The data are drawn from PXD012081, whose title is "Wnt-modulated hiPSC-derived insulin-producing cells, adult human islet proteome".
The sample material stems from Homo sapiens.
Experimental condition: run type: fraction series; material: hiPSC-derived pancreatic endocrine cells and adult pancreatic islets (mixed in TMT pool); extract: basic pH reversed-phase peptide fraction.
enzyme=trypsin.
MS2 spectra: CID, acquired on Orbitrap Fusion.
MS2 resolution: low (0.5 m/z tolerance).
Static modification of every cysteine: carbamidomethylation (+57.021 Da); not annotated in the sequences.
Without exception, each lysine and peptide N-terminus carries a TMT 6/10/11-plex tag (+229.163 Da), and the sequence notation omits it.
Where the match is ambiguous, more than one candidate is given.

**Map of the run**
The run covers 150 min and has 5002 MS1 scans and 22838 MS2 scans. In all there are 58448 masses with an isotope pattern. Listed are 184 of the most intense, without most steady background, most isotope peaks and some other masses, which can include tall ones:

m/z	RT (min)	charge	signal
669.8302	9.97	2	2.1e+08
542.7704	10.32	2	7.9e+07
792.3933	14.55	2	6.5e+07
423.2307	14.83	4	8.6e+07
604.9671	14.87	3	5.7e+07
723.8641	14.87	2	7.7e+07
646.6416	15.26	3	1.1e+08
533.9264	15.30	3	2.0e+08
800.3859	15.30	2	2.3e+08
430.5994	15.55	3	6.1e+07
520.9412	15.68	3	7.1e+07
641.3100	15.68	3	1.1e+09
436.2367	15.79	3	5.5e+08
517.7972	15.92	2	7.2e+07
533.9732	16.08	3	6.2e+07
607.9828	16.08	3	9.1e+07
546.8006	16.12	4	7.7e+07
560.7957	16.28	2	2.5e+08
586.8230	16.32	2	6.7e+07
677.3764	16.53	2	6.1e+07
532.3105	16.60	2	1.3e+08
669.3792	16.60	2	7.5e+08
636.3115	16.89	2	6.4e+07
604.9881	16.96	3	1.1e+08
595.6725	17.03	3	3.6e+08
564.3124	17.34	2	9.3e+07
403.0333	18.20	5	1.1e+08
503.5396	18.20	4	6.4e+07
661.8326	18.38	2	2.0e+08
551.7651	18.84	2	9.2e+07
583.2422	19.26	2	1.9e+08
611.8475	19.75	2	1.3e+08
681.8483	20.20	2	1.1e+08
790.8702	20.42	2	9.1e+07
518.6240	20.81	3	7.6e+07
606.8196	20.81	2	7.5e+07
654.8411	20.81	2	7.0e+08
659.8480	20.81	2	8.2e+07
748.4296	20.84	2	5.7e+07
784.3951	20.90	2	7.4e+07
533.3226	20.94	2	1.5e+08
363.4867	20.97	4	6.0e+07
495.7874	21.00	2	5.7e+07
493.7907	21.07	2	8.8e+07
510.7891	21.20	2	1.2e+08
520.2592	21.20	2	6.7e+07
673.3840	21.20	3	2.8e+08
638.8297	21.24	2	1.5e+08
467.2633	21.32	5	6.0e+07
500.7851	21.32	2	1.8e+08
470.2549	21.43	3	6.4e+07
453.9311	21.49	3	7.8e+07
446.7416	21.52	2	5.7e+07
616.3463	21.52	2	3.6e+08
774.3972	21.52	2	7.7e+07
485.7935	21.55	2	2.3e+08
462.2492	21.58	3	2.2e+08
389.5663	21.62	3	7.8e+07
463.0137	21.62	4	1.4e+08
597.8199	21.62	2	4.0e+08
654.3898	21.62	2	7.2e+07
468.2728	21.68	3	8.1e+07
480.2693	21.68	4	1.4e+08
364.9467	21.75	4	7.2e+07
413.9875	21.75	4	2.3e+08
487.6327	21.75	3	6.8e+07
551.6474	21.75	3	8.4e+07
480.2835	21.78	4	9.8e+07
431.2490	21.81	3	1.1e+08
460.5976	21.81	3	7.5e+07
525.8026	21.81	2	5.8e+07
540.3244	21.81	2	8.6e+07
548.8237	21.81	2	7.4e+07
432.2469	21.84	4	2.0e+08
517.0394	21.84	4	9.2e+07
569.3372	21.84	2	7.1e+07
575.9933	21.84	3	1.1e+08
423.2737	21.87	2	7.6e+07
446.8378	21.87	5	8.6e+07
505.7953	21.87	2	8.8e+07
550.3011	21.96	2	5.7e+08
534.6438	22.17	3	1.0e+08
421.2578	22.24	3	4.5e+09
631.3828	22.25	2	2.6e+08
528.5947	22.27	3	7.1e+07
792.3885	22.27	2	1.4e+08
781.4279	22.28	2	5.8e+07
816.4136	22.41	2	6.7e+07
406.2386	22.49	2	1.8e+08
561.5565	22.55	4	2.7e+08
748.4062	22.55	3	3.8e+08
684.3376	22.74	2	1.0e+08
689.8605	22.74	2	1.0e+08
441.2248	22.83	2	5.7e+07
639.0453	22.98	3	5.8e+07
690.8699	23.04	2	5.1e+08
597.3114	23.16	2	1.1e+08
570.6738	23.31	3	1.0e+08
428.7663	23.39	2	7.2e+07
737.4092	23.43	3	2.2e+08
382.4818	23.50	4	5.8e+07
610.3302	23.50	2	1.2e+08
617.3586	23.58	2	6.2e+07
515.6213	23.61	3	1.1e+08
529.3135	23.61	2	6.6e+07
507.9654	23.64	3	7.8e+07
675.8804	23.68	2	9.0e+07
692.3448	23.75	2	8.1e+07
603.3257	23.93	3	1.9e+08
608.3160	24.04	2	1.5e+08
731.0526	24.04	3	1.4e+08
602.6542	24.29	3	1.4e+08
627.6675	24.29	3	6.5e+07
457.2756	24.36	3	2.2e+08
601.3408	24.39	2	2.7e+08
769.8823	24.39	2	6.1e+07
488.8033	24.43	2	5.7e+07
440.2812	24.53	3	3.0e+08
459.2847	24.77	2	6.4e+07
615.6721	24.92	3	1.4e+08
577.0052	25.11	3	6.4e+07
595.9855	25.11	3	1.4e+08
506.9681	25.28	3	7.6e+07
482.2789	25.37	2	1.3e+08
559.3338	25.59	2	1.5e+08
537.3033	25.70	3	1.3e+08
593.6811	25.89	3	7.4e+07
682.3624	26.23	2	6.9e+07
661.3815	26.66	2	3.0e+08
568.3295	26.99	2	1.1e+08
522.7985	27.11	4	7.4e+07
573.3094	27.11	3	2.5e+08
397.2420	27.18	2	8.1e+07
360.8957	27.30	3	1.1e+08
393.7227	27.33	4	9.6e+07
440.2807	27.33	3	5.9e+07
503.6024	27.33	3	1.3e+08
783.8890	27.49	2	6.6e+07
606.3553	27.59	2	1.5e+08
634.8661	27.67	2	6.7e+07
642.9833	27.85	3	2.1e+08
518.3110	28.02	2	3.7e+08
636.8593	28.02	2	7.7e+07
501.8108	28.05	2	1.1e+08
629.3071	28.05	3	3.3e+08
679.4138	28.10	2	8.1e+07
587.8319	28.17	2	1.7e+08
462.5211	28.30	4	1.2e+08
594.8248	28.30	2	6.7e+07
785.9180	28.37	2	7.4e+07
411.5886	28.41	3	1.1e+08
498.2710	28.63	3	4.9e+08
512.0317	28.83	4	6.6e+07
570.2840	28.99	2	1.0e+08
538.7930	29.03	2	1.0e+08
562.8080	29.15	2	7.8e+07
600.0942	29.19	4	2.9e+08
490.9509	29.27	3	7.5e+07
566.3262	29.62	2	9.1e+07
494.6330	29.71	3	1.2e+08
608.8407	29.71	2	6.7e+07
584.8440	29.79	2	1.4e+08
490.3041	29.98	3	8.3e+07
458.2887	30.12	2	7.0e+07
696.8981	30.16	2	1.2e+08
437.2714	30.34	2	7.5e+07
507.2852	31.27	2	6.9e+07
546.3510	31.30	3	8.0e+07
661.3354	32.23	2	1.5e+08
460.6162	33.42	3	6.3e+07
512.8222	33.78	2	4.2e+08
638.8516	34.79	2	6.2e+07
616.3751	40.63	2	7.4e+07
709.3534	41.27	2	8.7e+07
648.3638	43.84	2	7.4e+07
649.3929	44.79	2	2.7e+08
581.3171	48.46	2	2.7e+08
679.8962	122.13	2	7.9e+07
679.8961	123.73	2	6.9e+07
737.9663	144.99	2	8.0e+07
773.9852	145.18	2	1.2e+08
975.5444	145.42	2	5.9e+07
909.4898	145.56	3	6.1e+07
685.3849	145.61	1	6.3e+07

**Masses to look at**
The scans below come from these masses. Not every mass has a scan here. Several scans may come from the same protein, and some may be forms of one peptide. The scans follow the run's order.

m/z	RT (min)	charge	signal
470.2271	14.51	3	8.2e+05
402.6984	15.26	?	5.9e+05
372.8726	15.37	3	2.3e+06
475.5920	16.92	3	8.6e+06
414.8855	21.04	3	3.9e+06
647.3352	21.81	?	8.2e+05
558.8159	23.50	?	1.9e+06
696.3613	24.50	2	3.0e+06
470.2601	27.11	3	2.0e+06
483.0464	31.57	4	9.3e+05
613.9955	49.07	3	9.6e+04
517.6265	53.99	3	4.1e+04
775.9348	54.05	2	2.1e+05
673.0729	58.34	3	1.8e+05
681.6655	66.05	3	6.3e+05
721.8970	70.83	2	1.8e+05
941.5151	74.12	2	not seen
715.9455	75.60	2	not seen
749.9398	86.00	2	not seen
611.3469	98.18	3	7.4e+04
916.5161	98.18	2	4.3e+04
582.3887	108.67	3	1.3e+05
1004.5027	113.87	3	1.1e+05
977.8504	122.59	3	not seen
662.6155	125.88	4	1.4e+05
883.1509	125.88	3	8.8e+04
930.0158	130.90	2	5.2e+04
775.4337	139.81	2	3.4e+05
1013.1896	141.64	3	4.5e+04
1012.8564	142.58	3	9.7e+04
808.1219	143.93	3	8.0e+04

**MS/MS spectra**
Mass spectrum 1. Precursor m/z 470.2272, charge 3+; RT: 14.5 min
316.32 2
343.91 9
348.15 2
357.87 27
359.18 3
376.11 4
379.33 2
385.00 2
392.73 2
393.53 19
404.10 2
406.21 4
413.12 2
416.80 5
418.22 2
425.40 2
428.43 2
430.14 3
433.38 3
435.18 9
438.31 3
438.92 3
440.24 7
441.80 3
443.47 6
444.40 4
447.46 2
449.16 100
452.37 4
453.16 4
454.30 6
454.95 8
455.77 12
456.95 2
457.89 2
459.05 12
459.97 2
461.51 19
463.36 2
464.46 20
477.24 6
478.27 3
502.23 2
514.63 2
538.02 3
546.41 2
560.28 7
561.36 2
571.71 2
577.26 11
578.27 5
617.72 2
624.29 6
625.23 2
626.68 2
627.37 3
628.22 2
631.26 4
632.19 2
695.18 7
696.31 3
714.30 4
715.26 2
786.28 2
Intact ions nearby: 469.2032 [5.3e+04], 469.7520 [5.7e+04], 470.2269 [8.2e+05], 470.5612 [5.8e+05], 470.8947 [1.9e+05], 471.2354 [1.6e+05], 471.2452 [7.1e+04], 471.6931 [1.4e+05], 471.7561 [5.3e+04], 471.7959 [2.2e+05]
Putative peptide: EAFHAM[+15.9949]AACR (confident)
Annotated peaks:
- 406.21: y3
- 477.24: y4
- 624.29: y5
- 348.15: y6²⁺
- 359.18: b1
- 430.14: b2
- 577.26: b3
- 714.30: b4
- 357.87: b4²⁺
- 393.53: b5²⁺
- 464.46: parent-H2O³⁺
- 578.27: b3+i
- 625.23: y5+i
- 715.26: b4+i

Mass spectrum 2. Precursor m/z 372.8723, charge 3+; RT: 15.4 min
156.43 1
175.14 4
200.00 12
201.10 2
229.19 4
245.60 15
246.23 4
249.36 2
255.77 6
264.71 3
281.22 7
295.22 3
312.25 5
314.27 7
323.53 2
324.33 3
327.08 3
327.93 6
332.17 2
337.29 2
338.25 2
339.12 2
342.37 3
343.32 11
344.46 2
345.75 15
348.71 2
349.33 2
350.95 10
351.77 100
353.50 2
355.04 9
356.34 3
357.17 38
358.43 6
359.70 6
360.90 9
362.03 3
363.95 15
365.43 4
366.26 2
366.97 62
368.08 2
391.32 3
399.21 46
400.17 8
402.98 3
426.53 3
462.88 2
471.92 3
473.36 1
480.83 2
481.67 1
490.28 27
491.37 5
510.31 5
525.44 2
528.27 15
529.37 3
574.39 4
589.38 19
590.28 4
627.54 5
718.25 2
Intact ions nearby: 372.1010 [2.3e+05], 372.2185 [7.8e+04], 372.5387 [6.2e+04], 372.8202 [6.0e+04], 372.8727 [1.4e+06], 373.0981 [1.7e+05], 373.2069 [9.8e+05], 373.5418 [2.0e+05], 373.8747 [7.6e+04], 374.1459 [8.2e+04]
Putative peptide: LM[+15.9949]VESHR (confident)
Annotated peaks:
- 175.14: y1
- 312.25: y2
- 399.21: y3
- 200.00: y3²⁺
- 528.27: y4
- 264.71: y4²⁺
- 314.27: y5²⁺
- 343.32: b1
- 490.28: b2
- 589.38: b3
- 359.70: b4²⁺
- 471.92: b6²⁺
- 350.95: b4-H2O²⁺
- 366.97: parent-H2O³⁺
- 400.17: y3+i
- 491.37: b2+i
- 529.37: y4+i
- 590.28: b3+i

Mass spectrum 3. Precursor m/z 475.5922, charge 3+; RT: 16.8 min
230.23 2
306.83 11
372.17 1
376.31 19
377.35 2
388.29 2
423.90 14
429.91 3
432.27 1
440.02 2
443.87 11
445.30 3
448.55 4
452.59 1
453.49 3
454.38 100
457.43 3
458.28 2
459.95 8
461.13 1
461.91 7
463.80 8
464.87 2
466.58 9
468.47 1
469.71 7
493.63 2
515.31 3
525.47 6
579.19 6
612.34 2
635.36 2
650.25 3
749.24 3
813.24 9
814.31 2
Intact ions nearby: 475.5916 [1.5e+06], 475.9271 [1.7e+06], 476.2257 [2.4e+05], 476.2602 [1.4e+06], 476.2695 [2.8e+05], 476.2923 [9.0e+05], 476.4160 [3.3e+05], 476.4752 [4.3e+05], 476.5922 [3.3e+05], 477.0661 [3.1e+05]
Putative peptide: M[+15.9949]SDAYHVK (confident)
Annotated peaks:
- 376.31: y1
- 306.83: y3²⁺
- 423.90: y5²⁺
- 579.19: b3
- 650.25: b4
- 813.24: b5
- 466.58: b6-H2O²⁺
- 469.71: parent-H2O³⁺
- 377.35: y1+i
- 814.31: b5+i

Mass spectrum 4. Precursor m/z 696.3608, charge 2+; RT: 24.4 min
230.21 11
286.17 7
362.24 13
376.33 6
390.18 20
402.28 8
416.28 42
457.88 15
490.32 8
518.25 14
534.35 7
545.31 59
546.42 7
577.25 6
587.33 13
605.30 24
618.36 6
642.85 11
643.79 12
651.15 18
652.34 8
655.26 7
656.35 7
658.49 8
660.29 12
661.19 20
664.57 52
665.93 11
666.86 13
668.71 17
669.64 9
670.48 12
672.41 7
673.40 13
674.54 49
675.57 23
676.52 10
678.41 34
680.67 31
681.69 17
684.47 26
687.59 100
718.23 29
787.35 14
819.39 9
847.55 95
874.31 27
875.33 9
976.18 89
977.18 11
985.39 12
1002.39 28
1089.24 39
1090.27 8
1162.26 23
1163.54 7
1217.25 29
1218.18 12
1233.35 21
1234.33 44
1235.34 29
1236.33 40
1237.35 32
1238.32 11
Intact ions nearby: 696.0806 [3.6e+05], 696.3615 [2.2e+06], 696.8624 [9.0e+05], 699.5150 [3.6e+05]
Putative peptide: CQSLEEIQR (confident)
Annotated peaks:
- 416.28: y3
- 545.31: y4
- 674.54: y5
- 787.35: y6
- 874.31: y7
- 1002.39: y8
- 390.18: b1
- 518.25: b2
- 605.30: b3
- 718.23: b4
- 847.55: b5
- 976.18: b6
- 1089.24: b7
- 286.17: y2-NH3
- 656.35: y5-H2O
- 985.39: y8-NH3
- 587.33: b3-H2O
- 362.24: a1
- 490.32: a2
- 577.25: a3
- 687.59: parent-H2O²⁺
- 546.42: y4+i
- 675.57: y5+i
- 875.33: y7+i
- 977.18: b6+i
- 1090.27: b7+i

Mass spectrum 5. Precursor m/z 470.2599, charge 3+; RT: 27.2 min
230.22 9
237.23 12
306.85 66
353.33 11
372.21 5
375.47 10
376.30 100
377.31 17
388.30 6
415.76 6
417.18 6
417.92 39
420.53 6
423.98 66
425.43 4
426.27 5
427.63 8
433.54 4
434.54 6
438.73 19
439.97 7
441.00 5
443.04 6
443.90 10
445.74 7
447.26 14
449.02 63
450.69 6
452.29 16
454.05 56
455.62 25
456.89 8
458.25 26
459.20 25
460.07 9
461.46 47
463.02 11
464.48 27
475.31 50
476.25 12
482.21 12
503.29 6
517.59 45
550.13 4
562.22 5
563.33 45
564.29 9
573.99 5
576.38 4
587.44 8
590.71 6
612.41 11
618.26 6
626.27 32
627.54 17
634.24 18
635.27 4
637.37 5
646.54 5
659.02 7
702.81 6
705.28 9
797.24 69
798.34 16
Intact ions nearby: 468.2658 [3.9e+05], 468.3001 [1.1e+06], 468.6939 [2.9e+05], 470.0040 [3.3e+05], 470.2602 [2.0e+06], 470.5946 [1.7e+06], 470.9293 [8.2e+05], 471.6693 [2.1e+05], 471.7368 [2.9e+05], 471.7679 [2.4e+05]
Relative to scan 3, the neutral mass is about 16.00 Da lighter. The peaks in common include scan 3's y1, y3²⁺ and y5²⁺. Moved by the same mass: that scan's b3 to 563.33, b4 to 634.24, b5 to 797.24.
Putative peptide: MSDAYHVK (probable)
Annotated peaks:
- 376.30: y1
- 475.31: y2
- 612.41: y3
- 306.85: y3²⁺
- 388.30: y4²⁺
- 423.98: y5²⁺
- 563.33: b3
- 634.24: b4
- 797.24: b5
- 517.59: b7²⁺
- 458.25: y2-NH3
- 464.48: parent-H2O³⁺
- 377.31: y1+i
- 476.25: y2+i
- 564.29: b3+i
- 635.27: b4+i
- 798.34: b5+i

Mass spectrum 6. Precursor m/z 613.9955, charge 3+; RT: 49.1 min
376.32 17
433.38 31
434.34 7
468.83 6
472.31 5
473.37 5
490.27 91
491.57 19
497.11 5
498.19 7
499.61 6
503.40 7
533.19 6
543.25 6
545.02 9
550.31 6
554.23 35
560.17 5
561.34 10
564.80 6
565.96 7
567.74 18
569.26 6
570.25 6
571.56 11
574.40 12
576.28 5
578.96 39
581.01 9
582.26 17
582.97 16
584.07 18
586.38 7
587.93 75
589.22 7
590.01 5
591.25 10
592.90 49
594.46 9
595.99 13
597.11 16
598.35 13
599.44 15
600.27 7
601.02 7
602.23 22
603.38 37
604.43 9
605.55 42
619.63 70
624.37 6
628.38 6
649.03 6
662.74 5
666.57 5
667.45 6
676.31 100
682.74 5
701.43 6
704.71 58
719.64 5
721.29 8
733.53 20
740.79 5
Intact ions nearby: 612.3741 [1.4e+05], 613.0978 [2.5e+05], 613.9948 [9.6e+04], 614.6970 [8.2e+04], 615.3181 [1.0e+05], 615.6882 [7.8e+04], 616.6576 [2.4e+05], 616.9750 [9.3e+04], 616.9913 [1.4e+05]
Putative peptide: SSVAM[+15.9949]QEQMLGGK (probable)
Annotated peaks:
- 376.32: y1
- 433.38: y2
- 490.27: y3
- 603.38: y4
- 503.40: b3
- 574.40: b4
- 554.23: b8²⁺
- 619.63: b9²⁺
- 676.31: b10²⁺
- 704.71: b11²⁺
- 434.34: y2+i
- 604.43: y4+i

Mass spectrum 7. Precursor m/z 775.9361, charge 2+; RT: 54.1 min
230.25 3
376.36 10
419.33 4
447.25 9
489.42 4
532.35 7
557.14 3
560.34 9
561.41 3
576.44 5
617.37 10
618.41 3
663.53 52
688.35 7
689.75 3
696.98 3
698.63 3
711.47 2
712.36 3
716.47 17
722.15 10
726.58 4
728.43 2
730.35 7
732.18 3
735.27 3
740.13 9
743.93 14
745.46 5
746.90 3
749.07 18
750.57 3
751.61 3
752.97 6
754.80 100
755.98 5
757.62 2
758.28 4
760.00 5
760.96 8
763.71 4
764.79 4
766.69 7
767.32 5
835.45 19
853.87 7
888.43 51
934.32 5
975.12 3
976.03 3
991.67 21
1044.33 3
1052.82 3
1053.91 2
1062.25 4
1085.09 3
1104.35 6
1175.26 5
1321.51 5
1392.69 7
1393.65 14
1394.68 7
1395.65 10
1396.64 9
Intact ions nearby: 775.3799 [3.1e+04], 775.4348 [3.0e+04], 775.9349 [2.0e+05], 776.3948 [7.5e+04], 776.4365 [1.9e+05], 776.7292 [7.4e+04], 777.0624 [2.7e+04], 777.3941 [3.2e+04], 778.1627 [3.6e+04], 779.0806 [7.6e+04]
Putative peptide: GCIGVGDSSLK (confident)
Annotated peaks:
- 376.36: y1
- 489.42: y2
- 576.44: y3
- 663.53: y4
- 835.45: y6
- 991.67: y8
- 447.25: b2
- 560.34: b3
- 617.37: b4
- 716.47: b5
- 888.43: b7
- 419.33: a2
- 532.35: a3
- 745.46: a6
- 561.41: b3+i
- 618.41: b4+i

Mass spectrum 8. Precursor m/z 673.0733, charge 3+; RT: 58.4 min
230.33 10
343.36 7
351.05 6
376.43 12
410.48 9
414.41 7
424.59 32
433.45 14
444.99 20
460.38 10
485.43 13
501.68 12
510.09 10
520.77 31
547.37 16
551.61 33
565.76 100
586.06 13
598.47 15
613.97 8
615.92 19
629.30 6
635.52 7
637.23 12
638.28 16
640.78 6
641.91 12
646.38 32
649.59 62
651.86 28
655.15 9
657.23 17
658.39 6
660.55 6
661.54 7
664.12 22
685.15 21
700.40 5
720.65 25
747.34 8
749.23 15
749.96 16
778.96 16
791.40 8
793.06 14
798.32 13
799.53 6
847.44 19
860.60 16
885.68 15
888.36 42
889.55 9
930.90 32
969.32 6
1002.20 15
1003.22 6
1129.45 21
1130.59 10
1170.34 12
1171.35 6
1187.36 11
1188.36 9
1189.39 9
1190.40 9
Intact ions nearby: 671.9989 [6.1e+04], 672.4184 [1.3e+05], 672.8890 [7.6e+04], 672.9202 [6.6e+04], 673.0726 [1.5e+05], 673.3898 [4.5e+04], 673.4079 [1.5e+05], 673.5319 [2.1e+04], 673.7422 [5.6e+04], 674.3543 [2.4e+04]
Putative peptide: KLFPGQPAAESGK (confident)
Annotated peaks:
- 376.43: y1
- 433.45: y2
- 720.65: y5
- 791.40: y6
- 888.36: y7
- 444.99: y7²⁺
- 586.06: y10²⁺
- 700.40: b2
- 351.05: b2²⁺
- 847.44: b3
- 424.59: b3²⁺
- 501.68: b5²⁺
- 565.76: b6²⁺
- 613.97: b7²⁺
- 685.15: b9²⁺
- 793.06: b11²⁺
- 649.59: b8²⁺ or y4
- 889.55: y7+i

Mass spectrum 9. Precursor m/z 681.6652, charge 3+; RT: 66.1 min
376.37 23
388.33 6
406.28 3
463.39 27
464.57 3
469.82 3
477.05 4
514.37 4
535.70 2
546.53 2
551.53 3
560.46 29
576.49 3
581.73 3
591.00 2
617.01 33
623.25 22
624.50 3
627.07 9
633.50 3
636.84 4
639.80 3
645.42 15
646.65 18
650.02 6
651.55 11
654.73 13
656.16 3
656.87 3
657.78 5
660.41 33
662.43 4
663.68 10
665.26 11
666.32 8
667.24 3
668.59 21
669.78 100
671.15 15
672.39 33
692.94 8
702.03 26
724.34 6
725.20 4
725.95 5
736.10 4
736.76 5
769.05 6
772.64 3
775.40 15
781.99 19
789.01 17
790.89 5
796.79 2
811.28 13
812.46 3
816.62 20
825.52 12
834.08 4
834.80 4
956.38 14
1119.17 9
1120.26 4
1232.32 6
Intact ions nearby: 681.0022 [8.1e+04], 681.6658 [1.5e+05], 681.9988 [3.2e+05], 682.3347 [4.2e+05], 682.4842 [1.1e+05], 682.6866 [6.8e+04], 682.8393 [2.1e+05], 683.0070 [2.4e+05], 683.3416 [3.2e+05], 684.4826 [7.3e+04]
Putative peptide: AEM[+15.9949]YSEYLSTCSK (probable)
Annotated peaks:
- 376.37: y1
- 463.39: y2
- 623.25: y3
- 724.34: y4
- 811.28: y5
- 956.38: b6
- 560.46: b7²⁺
- 617.01: b8²⁺
- 660.41: b9²⁺
- 790.89: b11²⁺
- 702.03: b10-H2O²⁺
- 781.99: b11-H2O²⁺
- 825.52: b12-H2O²⁺
- 464.57: y2+i
- 812.46: y5+i

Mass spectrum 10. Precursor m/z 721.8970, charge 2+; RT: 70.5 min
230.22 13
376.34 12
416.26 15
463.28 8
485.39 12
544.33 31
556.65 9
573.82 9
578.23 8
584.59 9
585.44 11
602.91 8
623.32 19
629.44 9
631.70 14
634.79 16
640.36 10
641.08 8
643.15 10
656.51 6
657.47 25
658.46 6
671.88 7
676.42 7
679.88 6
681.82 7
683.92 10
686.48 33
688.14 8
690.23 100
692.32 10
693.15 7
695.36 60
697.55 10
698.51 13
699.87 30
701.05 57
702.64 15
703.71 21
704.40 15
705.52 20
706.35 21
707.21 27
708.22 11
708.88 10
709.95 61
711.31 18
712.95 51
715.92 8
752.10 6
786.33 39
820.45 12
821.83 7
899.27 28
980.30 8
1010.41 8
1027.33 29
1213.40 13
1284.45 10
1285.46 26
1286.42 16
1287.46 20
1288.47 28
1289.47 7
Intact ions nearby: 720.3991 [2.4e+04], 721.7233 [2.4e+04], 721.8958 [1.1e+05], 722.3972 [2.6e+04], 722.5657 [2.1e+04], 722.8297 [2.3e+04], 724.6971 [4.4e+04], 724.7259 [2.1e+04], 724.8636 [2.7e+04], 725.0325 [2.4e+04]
Putative peptide: WQIYCSK (confident)
Annotated peaks:
- 376.34: y1
- 463.28: y2
- 623.32: y3
- 786.33: y4
- 899.27: y5
- 1027.33: y6
- 416.26: b1
- 544.33: b2
- 657.47: b3
- 820.45: b4
- 980.30: b5
- 1010.41: y6-NH3
- 640.36: b3-NH3
- 629.44: a3
- 712.95: parent-H2O²⁺
- 658.46: b3+i

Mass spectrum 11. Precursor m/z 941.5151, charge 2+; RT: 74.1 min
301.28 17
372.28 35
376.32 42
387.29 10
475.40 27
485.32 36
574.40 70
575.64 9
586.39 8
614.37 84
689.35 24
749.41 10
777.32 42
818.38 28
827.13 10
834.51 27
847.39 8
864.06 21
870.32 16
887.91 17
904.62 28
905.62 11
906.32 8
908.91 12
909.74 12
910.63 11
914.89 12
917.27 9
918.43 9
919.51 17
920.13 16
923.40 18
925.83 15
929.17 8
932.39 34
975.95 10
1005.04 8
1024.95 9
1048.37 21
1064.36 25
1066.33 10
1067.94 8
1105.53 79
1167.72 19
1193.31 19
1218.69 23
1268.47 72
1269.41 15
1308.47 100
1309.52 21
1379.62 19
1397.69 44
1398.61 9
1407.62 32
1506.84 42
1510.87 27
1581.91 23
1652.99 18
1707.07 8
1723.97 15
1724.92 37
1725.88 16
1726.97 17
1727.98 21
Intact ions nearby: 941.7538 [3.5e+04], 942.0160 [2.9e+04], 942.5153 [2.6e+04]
Putative peptide: AAIEYGTEEDVVK (confident)
Annotated peaks:
- 376.32: y1
- 475.40: y2
- 574.40: y3
- 689.35: y4
- 818.38: y5
- 1048.37: y7
- 1105.53: y8
- 1268.47: y9
- 1397.69: y10
- 1510.87: y11
- 1581.91: y12
- 301.28: b1
- 372.28: b2
- 485.32: b3
- 614.37: b4
- 777.32: b5
- 834.51: b6
- 1064.36: b8
- 1308.47: b10
- 1407.62: b11
- 1506.84: b12
- 586.39: a4
- 749.41: a5
- 1379.62: y10-H2O or a11
- 932.39: parent-H2O²⁺
- 1269.41: y9+i
- 1309.52: b10+i
- 1398.61: y10+i

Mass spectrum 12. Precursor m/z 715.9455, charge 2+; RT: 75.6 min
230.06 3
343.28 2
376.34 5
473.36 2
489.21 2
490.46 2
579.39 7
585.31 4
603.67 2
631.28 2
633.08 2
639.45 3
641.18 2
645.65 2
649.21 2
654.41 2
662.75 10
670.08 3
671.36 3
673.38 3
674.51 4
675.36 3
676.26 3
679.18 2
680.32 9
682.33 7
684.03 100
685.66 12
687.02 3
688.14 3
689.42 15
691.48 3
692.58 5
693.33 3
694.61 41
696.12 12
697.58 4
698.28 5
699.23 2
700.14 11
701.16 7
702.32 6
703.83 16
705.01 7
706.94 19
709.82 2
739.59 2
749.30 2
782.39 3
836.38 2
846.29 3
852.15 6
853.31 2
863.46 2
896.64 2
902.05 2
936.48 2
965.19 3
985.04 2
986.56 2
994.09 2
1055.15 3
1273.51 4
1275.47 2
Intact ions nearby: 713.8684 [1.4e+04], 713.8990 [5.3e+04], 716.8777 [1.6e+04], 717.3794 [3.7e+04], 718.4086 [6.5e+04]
Putative peptide: IQNPM[+15.9949]ILK (probable)
Annotated peaks:
- 376.34: y1
- 489.21: y2
- 749.30: y4
- 343.28: b1
- 682.33: b4
- 654.41: a4
- 706.94: parent-H2O²⁺

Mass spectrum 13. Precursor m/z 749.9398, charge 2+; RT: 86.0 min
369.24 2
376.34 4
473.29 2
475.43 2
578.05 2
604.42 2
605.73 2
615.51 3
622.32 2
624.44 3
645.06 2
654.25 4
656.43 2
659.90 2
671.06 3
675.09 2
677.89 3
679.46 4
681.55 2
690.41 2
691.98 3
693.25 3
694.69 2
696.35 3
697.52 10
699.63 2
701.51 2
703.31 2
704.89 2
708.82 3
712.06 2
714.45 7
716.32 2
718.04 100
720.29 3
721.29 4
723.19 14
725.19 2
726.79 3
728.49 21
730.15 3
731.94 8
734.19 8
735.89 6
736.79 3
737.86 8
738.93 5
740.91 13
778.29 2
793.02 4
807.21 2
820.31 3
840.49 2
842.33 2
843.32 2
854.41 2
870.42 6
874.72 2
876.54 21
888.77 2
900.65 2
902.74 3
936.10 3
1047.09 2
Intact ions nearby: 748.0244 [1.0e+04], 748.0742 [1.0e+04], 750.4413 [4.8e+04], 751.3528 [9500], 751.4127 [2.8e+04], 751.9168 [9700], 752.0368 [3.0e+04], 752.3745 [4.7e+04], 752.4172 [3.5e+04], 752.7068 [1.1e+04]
Putative peptide: ASFSVVGM[+15.9949]VK (probable)
Annotated peaks:
- 376.34: y1
- 679.46: y4
- 721.29: b5
- 820.31: b6
- 740.91: parent-H2O²⁺

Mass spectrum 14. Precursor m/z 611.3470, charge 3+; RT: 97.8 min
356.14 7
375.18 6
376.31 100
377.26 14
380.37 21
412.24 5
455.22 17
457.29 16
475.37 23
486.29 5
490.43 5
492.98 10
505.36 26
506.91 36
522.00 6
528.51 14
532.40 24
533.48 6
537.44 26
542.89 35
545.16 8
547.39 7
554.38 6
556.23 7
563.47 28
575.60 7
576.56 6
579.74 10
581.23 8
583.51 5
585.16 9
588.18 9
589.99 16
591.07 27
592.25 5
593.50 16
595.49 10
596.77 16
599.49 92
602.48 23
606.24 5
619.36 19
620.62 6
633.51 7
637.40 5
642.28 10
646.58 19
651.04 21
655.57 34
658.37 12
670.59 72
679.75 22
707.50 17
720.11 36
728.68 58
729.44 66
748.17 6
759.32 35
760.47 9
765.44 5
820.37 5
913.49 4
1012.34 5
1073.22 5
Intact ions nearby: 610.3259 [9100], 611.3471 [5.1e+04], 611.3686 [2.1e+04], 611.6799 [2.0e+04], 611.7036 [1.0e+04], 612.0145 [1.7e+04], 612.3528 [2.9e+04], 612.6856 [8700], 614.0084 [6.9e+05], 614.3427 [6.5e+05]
Putative peptide: APM[+15.9949]ITPDLESGVK (confident)
Annotated peaks:
- 376.31: y1
- 475.37: y2
- 532.40: y3
- 619.36: y4
- 537.44: y8²⁺
- 588.18: y9²⁺
- 658.37: b4
- 759.32: b5
- 486.29: b7²⁺
- 542.89: b8²⁺
- 651.04: b10²⁺
- 728.68: b12²⁺
- 457.29: y2-H2O
- 528.51: y8-H2O²⁺
- 670.59: b11-H2O²⁺
- 720.11: b12-H2O²⁺
- 380.37: b2-H2O or b5²⁺
- 377.26: y1+i
- 533.48: y3+i
- 760.47: b5+i

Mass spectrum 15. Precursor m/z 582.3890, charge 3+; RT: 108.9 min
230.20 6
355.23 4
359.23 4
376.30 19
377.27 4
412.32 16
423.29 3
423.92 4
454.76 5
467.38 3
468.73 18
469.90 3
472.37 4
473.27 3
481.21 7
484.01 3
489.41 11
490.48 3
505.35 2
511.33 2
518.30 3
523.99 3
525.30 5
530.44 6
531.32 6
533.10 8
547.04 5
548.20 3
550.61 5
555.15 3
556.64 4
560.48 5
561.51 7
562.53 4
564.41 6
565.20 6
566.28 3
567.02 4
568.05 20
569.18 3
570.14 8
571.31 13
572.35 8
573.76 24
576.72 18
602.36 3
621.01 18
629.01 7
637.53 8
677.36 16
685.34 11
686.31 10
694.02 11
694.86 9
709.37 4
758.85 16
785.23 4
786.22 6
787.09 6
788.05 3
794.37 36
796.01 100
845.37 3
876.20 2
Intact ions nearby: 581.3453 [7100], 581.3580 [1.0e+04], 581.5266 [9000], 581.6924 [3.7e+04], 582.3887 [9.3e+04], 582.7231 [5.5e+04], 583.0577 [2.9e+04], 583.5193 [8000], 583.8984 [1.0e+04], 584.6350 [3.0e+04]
Putative peptide: EITLVNLKK (confident)
Annotated peaks:
- 376.30: y1
- 530.44: y5²⁺
- 637.53: y7²⁺
- 694.02: y8²⁺
- 472.37: b2
- 576.72: parent-H2O³⁺
- 377.27: y1+i

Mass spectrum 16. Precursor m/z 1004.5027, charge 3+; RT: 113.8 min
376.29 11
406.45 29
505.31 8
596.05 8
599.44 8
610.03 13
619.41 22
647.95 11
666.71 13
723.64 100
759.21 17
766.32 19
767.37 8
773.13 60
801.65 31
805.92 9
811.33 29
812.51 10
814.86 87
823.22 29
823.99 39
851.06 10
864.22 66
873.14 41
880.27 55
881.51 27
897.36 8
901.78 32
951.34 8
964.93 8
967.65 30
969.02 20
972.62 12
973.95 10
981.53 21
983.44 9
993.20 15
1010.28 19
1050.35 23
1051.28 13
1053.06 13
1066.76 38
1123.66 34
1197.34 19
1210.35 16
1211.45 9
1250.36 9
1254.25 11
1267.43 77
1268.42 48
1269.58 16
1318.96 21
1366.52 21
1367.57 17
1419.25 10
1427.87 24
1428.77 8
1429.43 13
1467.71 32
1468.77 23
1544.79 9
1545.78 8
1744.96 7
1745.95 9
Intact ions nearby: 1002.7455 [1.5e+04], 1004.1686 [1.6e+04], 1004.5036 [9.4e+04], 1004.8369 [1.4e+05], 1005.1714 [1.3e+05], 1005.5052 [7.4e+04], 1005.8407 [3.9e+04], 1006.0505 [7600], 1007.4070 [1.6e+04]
Putative peptide: NRVPDSCCINVTVGCGINFNEK (confident)
Annotated peaks:
- 376.29: y1
- 505.31: y2
- 619.41: y3
- 766.32: y4
- 880.27: y5
- 993.20: y6
- 1050.35: y7
- 1210.35: y8
- 1267.43: y9
- 1366.52: y10
- 1467.71: y11
- 897.36: y14²⁺
- 811.33: b5
- 406.45: b5²⁺
- 610.03: b8²⁺
- 723.64: b10²⁺
- 1544.79: b11
- 773.13: b11²⁺
- 823.22: b12²⁺
- 1744.96: b13
- 873.14: b13²⁺
- 901.78: b14²⁺
- 981.53: b15²⁺
- 1010.28: b16²⁺
- 1066.76: b17²⁺
- 1123.66: b18²⁺
- 1197.34: b19²⁺
- 1254.25: b20²⁺
- 1318.96: b21²⁺
- 767.37: y4+i
- 812.51: b5+i
- 1051.28: y7+i
- 1211.45: y8+i
- 1268.42: y9+i
- 1367.57: y10+i
- 1468.77: y11+i
- 1545.78: b11+i
- 1745.95: b13+i

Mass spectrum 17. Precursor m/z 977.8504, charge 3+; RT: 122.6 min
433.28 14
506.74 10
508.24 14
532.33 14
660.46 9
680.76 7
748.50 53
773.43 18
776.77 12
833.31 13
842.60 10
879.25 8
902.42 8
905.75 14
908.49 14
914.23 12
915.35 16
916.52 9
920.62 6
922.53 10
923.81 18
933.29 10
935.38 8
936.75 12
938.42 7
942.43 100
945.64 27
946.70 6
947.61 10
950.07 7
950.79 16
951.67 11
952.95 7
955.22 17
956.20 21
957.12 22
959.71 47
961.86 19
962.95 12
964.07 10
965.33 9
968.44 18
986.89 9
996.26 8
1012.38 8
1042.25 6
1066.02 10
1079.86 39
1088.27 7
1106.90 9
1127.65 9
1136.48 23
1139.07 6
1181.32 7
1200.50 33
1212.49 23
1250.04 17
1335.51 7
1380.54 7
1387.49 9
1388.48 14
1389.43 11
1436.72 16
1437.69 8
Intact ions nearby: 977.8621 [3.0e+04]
Putative peptide: YDFKPASIDTSCEGELQVGK (confident)
Annotated peaks:
- 433.28: y2
- 532.33: y3
- 660.46: y4
- 773.43: y5
- 902.42: y6
- 959.71: y7
- 1436.72: y11
- 776.77: y12²⁺
- 1139.07: y17²⁺
- 1212.49: y18²⁺
- 508.24: b2
- 506.74: b4²⁺
- 748.50: b9²⁺
- 842.60: b11²⁺
- 922.53: b12²⁺
- 986.89: b13²⁺
- 1079.86: b15²⁺
- 1136.48: b16²⁺
- 1200.50: b17²⁺
- 1250.04: b18²⁺
- 1127.65: b16-H2O²⁺
- 1437.69: y11+i

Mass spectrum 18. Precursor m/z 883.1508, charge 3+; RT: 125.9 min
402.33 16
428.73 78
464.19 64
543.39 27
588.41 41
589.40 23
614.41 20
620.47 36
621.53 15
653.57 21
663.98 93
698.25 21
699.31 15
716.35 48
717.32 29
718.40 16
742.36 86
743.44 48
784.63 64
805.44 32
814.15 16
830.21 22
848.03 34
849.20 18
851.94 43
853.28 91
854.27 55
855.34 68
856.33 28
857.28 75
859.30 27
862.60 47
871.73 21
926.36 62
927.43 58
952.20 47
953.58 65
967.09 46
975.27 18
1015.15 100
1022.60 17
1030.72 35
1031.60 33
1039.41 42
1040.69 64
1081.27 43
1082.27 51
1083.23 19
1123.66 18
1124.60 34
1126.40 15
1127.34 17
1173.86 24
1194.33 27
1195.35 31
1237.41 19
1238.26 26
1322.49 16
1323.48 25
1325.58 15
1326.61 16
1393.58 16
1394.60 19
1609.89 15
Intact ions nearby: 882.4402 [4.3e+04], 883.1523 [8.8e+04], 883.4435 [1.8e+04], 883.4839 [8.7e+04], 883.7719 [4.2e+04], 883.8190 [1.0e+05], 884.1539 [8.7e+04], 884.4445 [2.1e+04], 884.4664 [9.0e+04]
Putative peptide: ELAAQLALSQAQLEVHQGEVQR (confident)
Annotated peaks:
- 402.33: y3
- 588.41: y5
- 716.35: y6
- 853.28: y7
- 952.20: y8
- 1081.27: y9
- 1194.33: y10
- 1322.49: y11
- 1393.58: y12
- 953.58: y17²⁺
- 543.39: b3
- 614.41: b4
- 742.36: b5
- 855.34: b6
- 926.36: b7
- 1039.41: b8
- 1126.40: b9
- 1325.58: b11
- 1030.72: b17²⁺
- 1123.66: b19²⁺
- 698.25: y6-H2O
- 1237.41: b21²⁺ or b10-NH3
- 717.32: y6+i
- 743.44: b5+i
- 854.27: y7+i
- 856.33: b6+i

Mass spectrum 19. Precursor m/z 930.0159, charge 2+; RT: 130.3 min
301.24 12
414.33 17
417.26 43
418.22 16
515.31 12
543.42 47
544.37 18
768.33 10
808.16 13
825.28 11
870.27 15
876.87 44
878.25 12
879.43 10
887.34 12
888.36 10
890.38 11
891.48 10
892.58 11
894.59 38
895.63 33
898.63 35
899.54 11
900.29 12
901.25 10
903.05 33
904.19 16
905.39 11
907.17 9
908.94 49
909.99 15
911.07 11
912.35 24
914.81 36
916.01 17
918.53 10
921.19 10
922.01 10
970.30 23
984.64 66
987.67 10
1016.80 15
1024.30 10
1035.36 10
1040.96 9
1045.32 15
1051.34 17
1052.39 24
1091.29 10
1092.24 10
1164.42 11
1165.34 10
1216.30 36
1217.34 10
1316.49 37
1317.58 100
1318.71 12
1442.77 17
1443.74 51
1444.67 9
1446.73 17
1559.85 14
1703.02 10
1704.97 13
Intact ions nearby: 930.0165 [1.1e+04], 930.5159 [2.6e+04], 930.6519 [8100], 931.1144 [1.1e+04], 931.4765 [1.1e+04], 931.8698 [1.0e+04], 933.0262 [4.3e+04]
Putative peptide: ALEPQGLLLYN[+0.9840]GNAR (confident)
Annotated peaks:
- 417.26: y4
- 1316.49: y12
- 301.24: b1
- 414.33: b2
- 543.42: b3
- 768.33: b5
- 825.28: b6
- 1442.77: b11
- 515.31: a3
- 921.19: parent-H2O²⁺
- 418.22: y4+i
- 544.37: b3+i

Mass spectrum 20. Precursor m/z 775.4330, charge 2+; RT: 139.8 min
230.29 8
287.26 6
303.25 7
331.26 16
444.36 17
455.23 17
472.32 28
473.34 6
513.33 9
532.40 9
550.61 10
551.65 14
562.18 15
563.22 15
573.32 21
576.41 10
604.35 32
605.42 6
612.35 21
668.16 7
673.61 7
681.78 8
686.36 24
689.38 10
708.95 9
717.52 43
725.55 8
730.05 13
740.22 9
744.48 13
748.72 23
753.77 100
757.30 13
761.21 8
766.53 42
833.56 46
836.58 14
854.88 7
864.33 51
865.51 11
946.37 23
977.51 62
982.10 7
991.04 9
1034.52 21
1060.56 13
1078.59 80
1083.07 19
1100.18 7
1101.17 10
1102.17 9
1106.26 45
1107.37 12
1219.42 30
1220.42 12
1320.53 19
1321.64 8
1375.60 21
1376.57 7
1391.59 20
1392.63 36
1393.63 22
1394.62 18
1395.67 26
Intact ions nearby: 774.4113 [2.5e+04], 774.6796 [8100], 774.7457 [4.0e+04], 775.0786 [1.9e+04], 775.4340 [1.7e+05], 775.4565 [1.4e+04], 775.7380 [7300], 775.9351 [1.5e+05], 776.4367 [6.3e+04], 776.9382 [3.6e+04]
Putative peptide: TLCLFLTPAER (confident)
Annotated peaks:
- 472.32: y4
- 573.32: y5
- 686.36: y6
- 833.56: y7
- 946.37: y8
- 1106.26: y9
- 1219.42: y10
- 331.26: b1
- 444.36: b2
- 604.35: b3
- 717.52: b4
- 864.33: b5
- 977.51: b6
- 1078.59: b7
- 1375.60: b10
- 455.23: y4-NH3
- 668.16: y6-H2O
- 1060.56: b7-H2O
- 303.25: a1
- 576.41: a3
- 689.38: a4
- 766.53: parent-H2O²⁺
- 473.34: y4+i
- 605.42: b3+i
- 865.51: b5+i
- 1107.37: y9+i
- 1220.42: y10+i
- 1376.57: b10+i

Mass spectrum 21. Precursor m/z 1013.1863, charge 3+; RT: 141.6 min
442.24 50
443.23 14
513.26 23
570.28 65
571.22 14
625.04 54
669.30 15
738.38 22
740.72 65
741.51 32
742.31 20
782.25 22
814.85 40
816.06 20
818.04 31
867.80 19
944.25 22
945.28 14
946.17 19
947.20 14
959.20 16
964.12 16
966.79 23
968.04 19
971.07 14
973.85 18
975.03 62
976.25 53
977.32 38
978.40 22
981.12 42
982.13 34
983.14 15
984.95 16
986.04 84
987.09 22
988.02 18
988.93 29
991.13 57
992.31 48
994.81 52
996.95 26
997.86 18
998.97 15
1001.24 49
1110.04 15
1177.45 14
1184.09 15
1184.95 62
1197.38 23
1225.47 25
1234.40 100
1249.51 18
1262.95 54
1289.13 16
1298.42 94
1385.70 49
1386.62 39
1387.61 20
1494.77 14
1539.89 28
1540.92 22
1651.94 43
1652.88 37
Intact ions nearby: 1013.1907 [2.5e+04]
Putative peptide: ALGEAASFSN[+0.9840]ASSASAPAYSVQAVGAPGLR (likely)
Annotated peaks:
- 442.24: y4
- 513.26: y5
- 570.28: y6
- 669.30: y7
- 1385.70: y14
- 1184.09: y25²⁺
- 1249.51: b11
- 1494.77: b14
- 1184.95: b23²⁺
- 1234.40: b24²⁺
- 1262.95: b25²⁺
- 1298.42: b26²⁺
- 782.25: b15-H2O²⁺
- 818.04: b16-H2O²⁺
- 571.22: y6+i
- 1386.62: y14+i

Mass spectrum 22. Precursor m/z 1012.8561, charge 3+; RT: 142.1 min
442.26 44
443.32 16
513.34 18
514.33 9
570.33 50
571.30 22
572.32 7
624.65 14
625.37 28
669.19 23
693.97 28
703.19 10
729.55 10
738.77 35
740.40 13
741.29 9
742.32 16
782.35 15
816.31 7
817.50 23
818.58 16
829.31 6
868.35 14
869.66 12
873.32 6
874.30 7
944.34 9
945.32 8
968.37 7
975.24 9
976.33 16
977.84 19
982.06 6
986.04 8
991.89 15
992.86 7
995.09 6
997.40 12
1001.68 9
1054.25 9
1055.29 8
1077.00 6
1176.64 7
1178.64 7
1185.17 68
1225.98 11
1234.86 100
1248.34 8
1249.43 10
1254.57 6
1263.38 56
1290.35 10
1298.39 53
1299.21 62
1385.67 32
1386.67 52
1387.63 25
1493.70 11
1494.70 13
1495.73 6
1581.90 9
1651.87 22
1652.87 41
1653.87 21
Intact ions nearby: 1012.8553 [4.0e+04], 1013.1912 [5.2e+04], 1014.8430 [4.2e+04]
Putative peptide: ALGEAASFSNASSASAPAYSVQAVGAPGLR (probable)
Annotated peaks:
- 442.26: y4
- 513.34: y5
- 570.33: y6
- 669.19: y7
- 740.40: y8
- 868.35: y9
- 1385.67: y14
- 742.32: b6
- 829.31: b7
- 976.33: b8
- 1493.70: b14
- 1651.87: b16
- 991.89: b19²⁺
- 1298.39: b26²⁺
- 817.50: b16-H2O²⁺
- 571.30: y6+i

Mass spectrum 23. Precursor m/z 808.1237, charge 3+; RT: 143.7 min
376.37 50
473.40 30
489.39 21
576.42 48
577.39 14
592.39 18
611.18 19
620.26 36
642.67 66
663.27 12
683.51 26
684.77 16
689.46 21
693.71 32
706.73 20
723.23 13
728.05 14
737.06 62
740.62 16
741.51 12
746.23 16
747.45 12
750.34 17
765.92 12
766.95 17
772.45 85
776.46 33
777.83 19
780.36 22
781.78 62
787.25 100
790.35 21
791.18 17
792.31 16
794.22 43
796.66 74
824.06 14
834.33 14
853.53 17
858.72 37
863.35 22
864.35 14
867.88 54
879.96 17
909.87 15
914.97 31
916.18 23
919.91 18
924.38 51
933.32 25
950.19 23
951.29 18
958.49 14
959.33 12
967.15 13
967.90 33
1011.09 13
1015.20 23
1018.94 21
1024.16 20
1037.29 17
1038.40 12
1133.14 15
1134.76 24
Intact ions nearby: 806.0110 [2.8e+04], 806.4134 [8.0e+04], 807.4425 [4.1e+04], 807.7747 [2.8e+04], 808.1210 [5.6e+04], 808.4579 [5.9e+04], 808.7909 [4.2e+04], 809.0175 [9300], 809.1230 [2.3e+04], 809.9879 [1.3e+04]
Putative peptide: RPPGNISWTFSSSSLSIK (confident)
Annotated peaks:
- 489.39: y2
- 576.42: y3
- 689.46: y4
- 776.46: y5
- 863.35: y6
- 1018.94: y17²⁺
- 693.71: b10²⁺
- 737.06: b11²⁺
- 824.06: b13²⁺
- 867.88: b14²⁺
- 924.38: b15²⁺
- 967.90: b16²⁺
- 1024.16: b17²⁺
- 1015.20: b17-H2O²⁺
- 376.37: y1 or b5²⁺
- 620.26: b9²⁺ or b4-NH3
- 780.36: b12²⁺ or y12²⁺
- 577.39: y3+i
- 864.35: y6+i

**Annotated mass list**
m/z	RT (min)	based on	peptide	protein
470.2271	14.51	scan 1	EAFHAM[+15.9949]AACR	MON1B
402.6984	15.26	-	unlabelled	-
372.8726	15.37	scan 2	LM[+15.9949]VESHR	GALK1
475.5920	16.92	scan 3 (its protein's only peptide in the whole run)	M[+15.9949]SDAYHVK	PGBD5 (rests on one peptide)
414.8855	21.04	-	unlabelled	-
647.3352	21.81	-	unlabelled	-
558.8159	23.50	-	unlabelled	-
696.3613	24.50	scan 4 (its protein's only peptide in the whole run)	CQSLEEIQR	CABIN1 (rests on one peptide)
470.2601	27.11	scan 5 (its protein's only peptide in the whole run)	MSDAYHVK	PGBD5 (rests on one peptide)
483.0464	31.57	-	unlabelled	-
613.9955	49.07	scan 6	SSVAM[+15.9949]QEQMLGGK	NBEA
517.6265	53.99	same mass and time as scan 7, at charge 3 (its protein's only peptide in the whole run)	GCIGVGDSSLK	FBXL2 (rests on one peptide)
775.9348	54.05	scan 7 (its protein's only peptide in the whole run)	GCIGVGDSSLK	FBXL2 (rests on one peptide)
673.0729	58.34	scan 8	KLFPGQPAAESGK	PTPN13
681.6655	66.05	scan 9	AEM[+15.9949]YSEYLSTCSK	ARID2
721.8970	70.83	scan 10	WQIYCSK	DAAM1 (or a close relative)
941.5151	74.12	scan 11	AAIEYGTEEDVVK	NBEA
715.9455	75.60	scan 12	IQNPM[+15.9949]ILK	NBEA
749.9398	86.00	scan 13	ASFSVVGM[+15.9949]VK	WFS1
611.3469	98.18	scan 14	APM[+15.9949]ITPDLESGVK	PLXNA2
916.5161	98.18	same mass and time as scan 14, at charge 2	APM[+15.9949]ITPDLESGVK	PLXNA2
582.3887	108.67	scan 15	EITLVNLKK	PTPN13
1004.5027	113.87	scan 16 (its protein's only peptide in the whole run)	NRVPDSCCINVTVGCGINFNEK	CD63 (rests on one peptide)
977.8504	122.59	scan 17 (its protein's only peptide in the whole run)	YDFKPASIDTSCEGELQVGK	EAF1 (rests on one peptide)
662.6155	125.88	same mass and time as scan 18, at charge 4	ELAAQLALSQAQLEVHQGEVQR	FYCO1
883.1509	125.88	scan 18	ELAAQLALSQAQLEVHQGEVQR	FYCO1
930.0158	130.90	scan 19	ALEPQGLLLYN[+0.9840]GNAR	AGRN
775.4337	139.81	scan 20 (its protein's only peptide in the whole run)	TLCLFLTPAER	C9orf72 (rests on one peptide)
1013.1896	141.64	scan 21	ALGEAASFSN[+0.9840]ASSASAPAYSVQAVGAPGLR (uncertain)	MON1B, if the peptide is right
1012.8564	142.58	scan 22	ALGEAASFSNASSASAPAYSVQAVGAPGLR	MON1B
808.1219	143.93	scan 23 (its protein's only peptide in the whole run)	RPPGNISWTFSSSSLSIK	CNTN2 (rests on one peptide)

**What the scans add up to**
- Scans 1 and 22: 2 peptides of Vacuolar fusion protein MON1 homolog B (MON1B, Q7L1V2). These scans cover residues 358-367 and 382-411 of its 547 residues. Scan 21 may belong here too.
- Scans 6, 11 and 12: 3 peptides of Neurobeachin (NBEA, Q8NFP9). These scans cover residues 537-549, 839-846 and 2097-2109 of its 2946 residues.
- Scans 8 and 15: 2 peptides of Tyrosine-protein phosphatase non-receptor type 13 (PTPN13, Q12923). These scans cover residues 1090-1098 and 1535-1547 of its 2485 residues.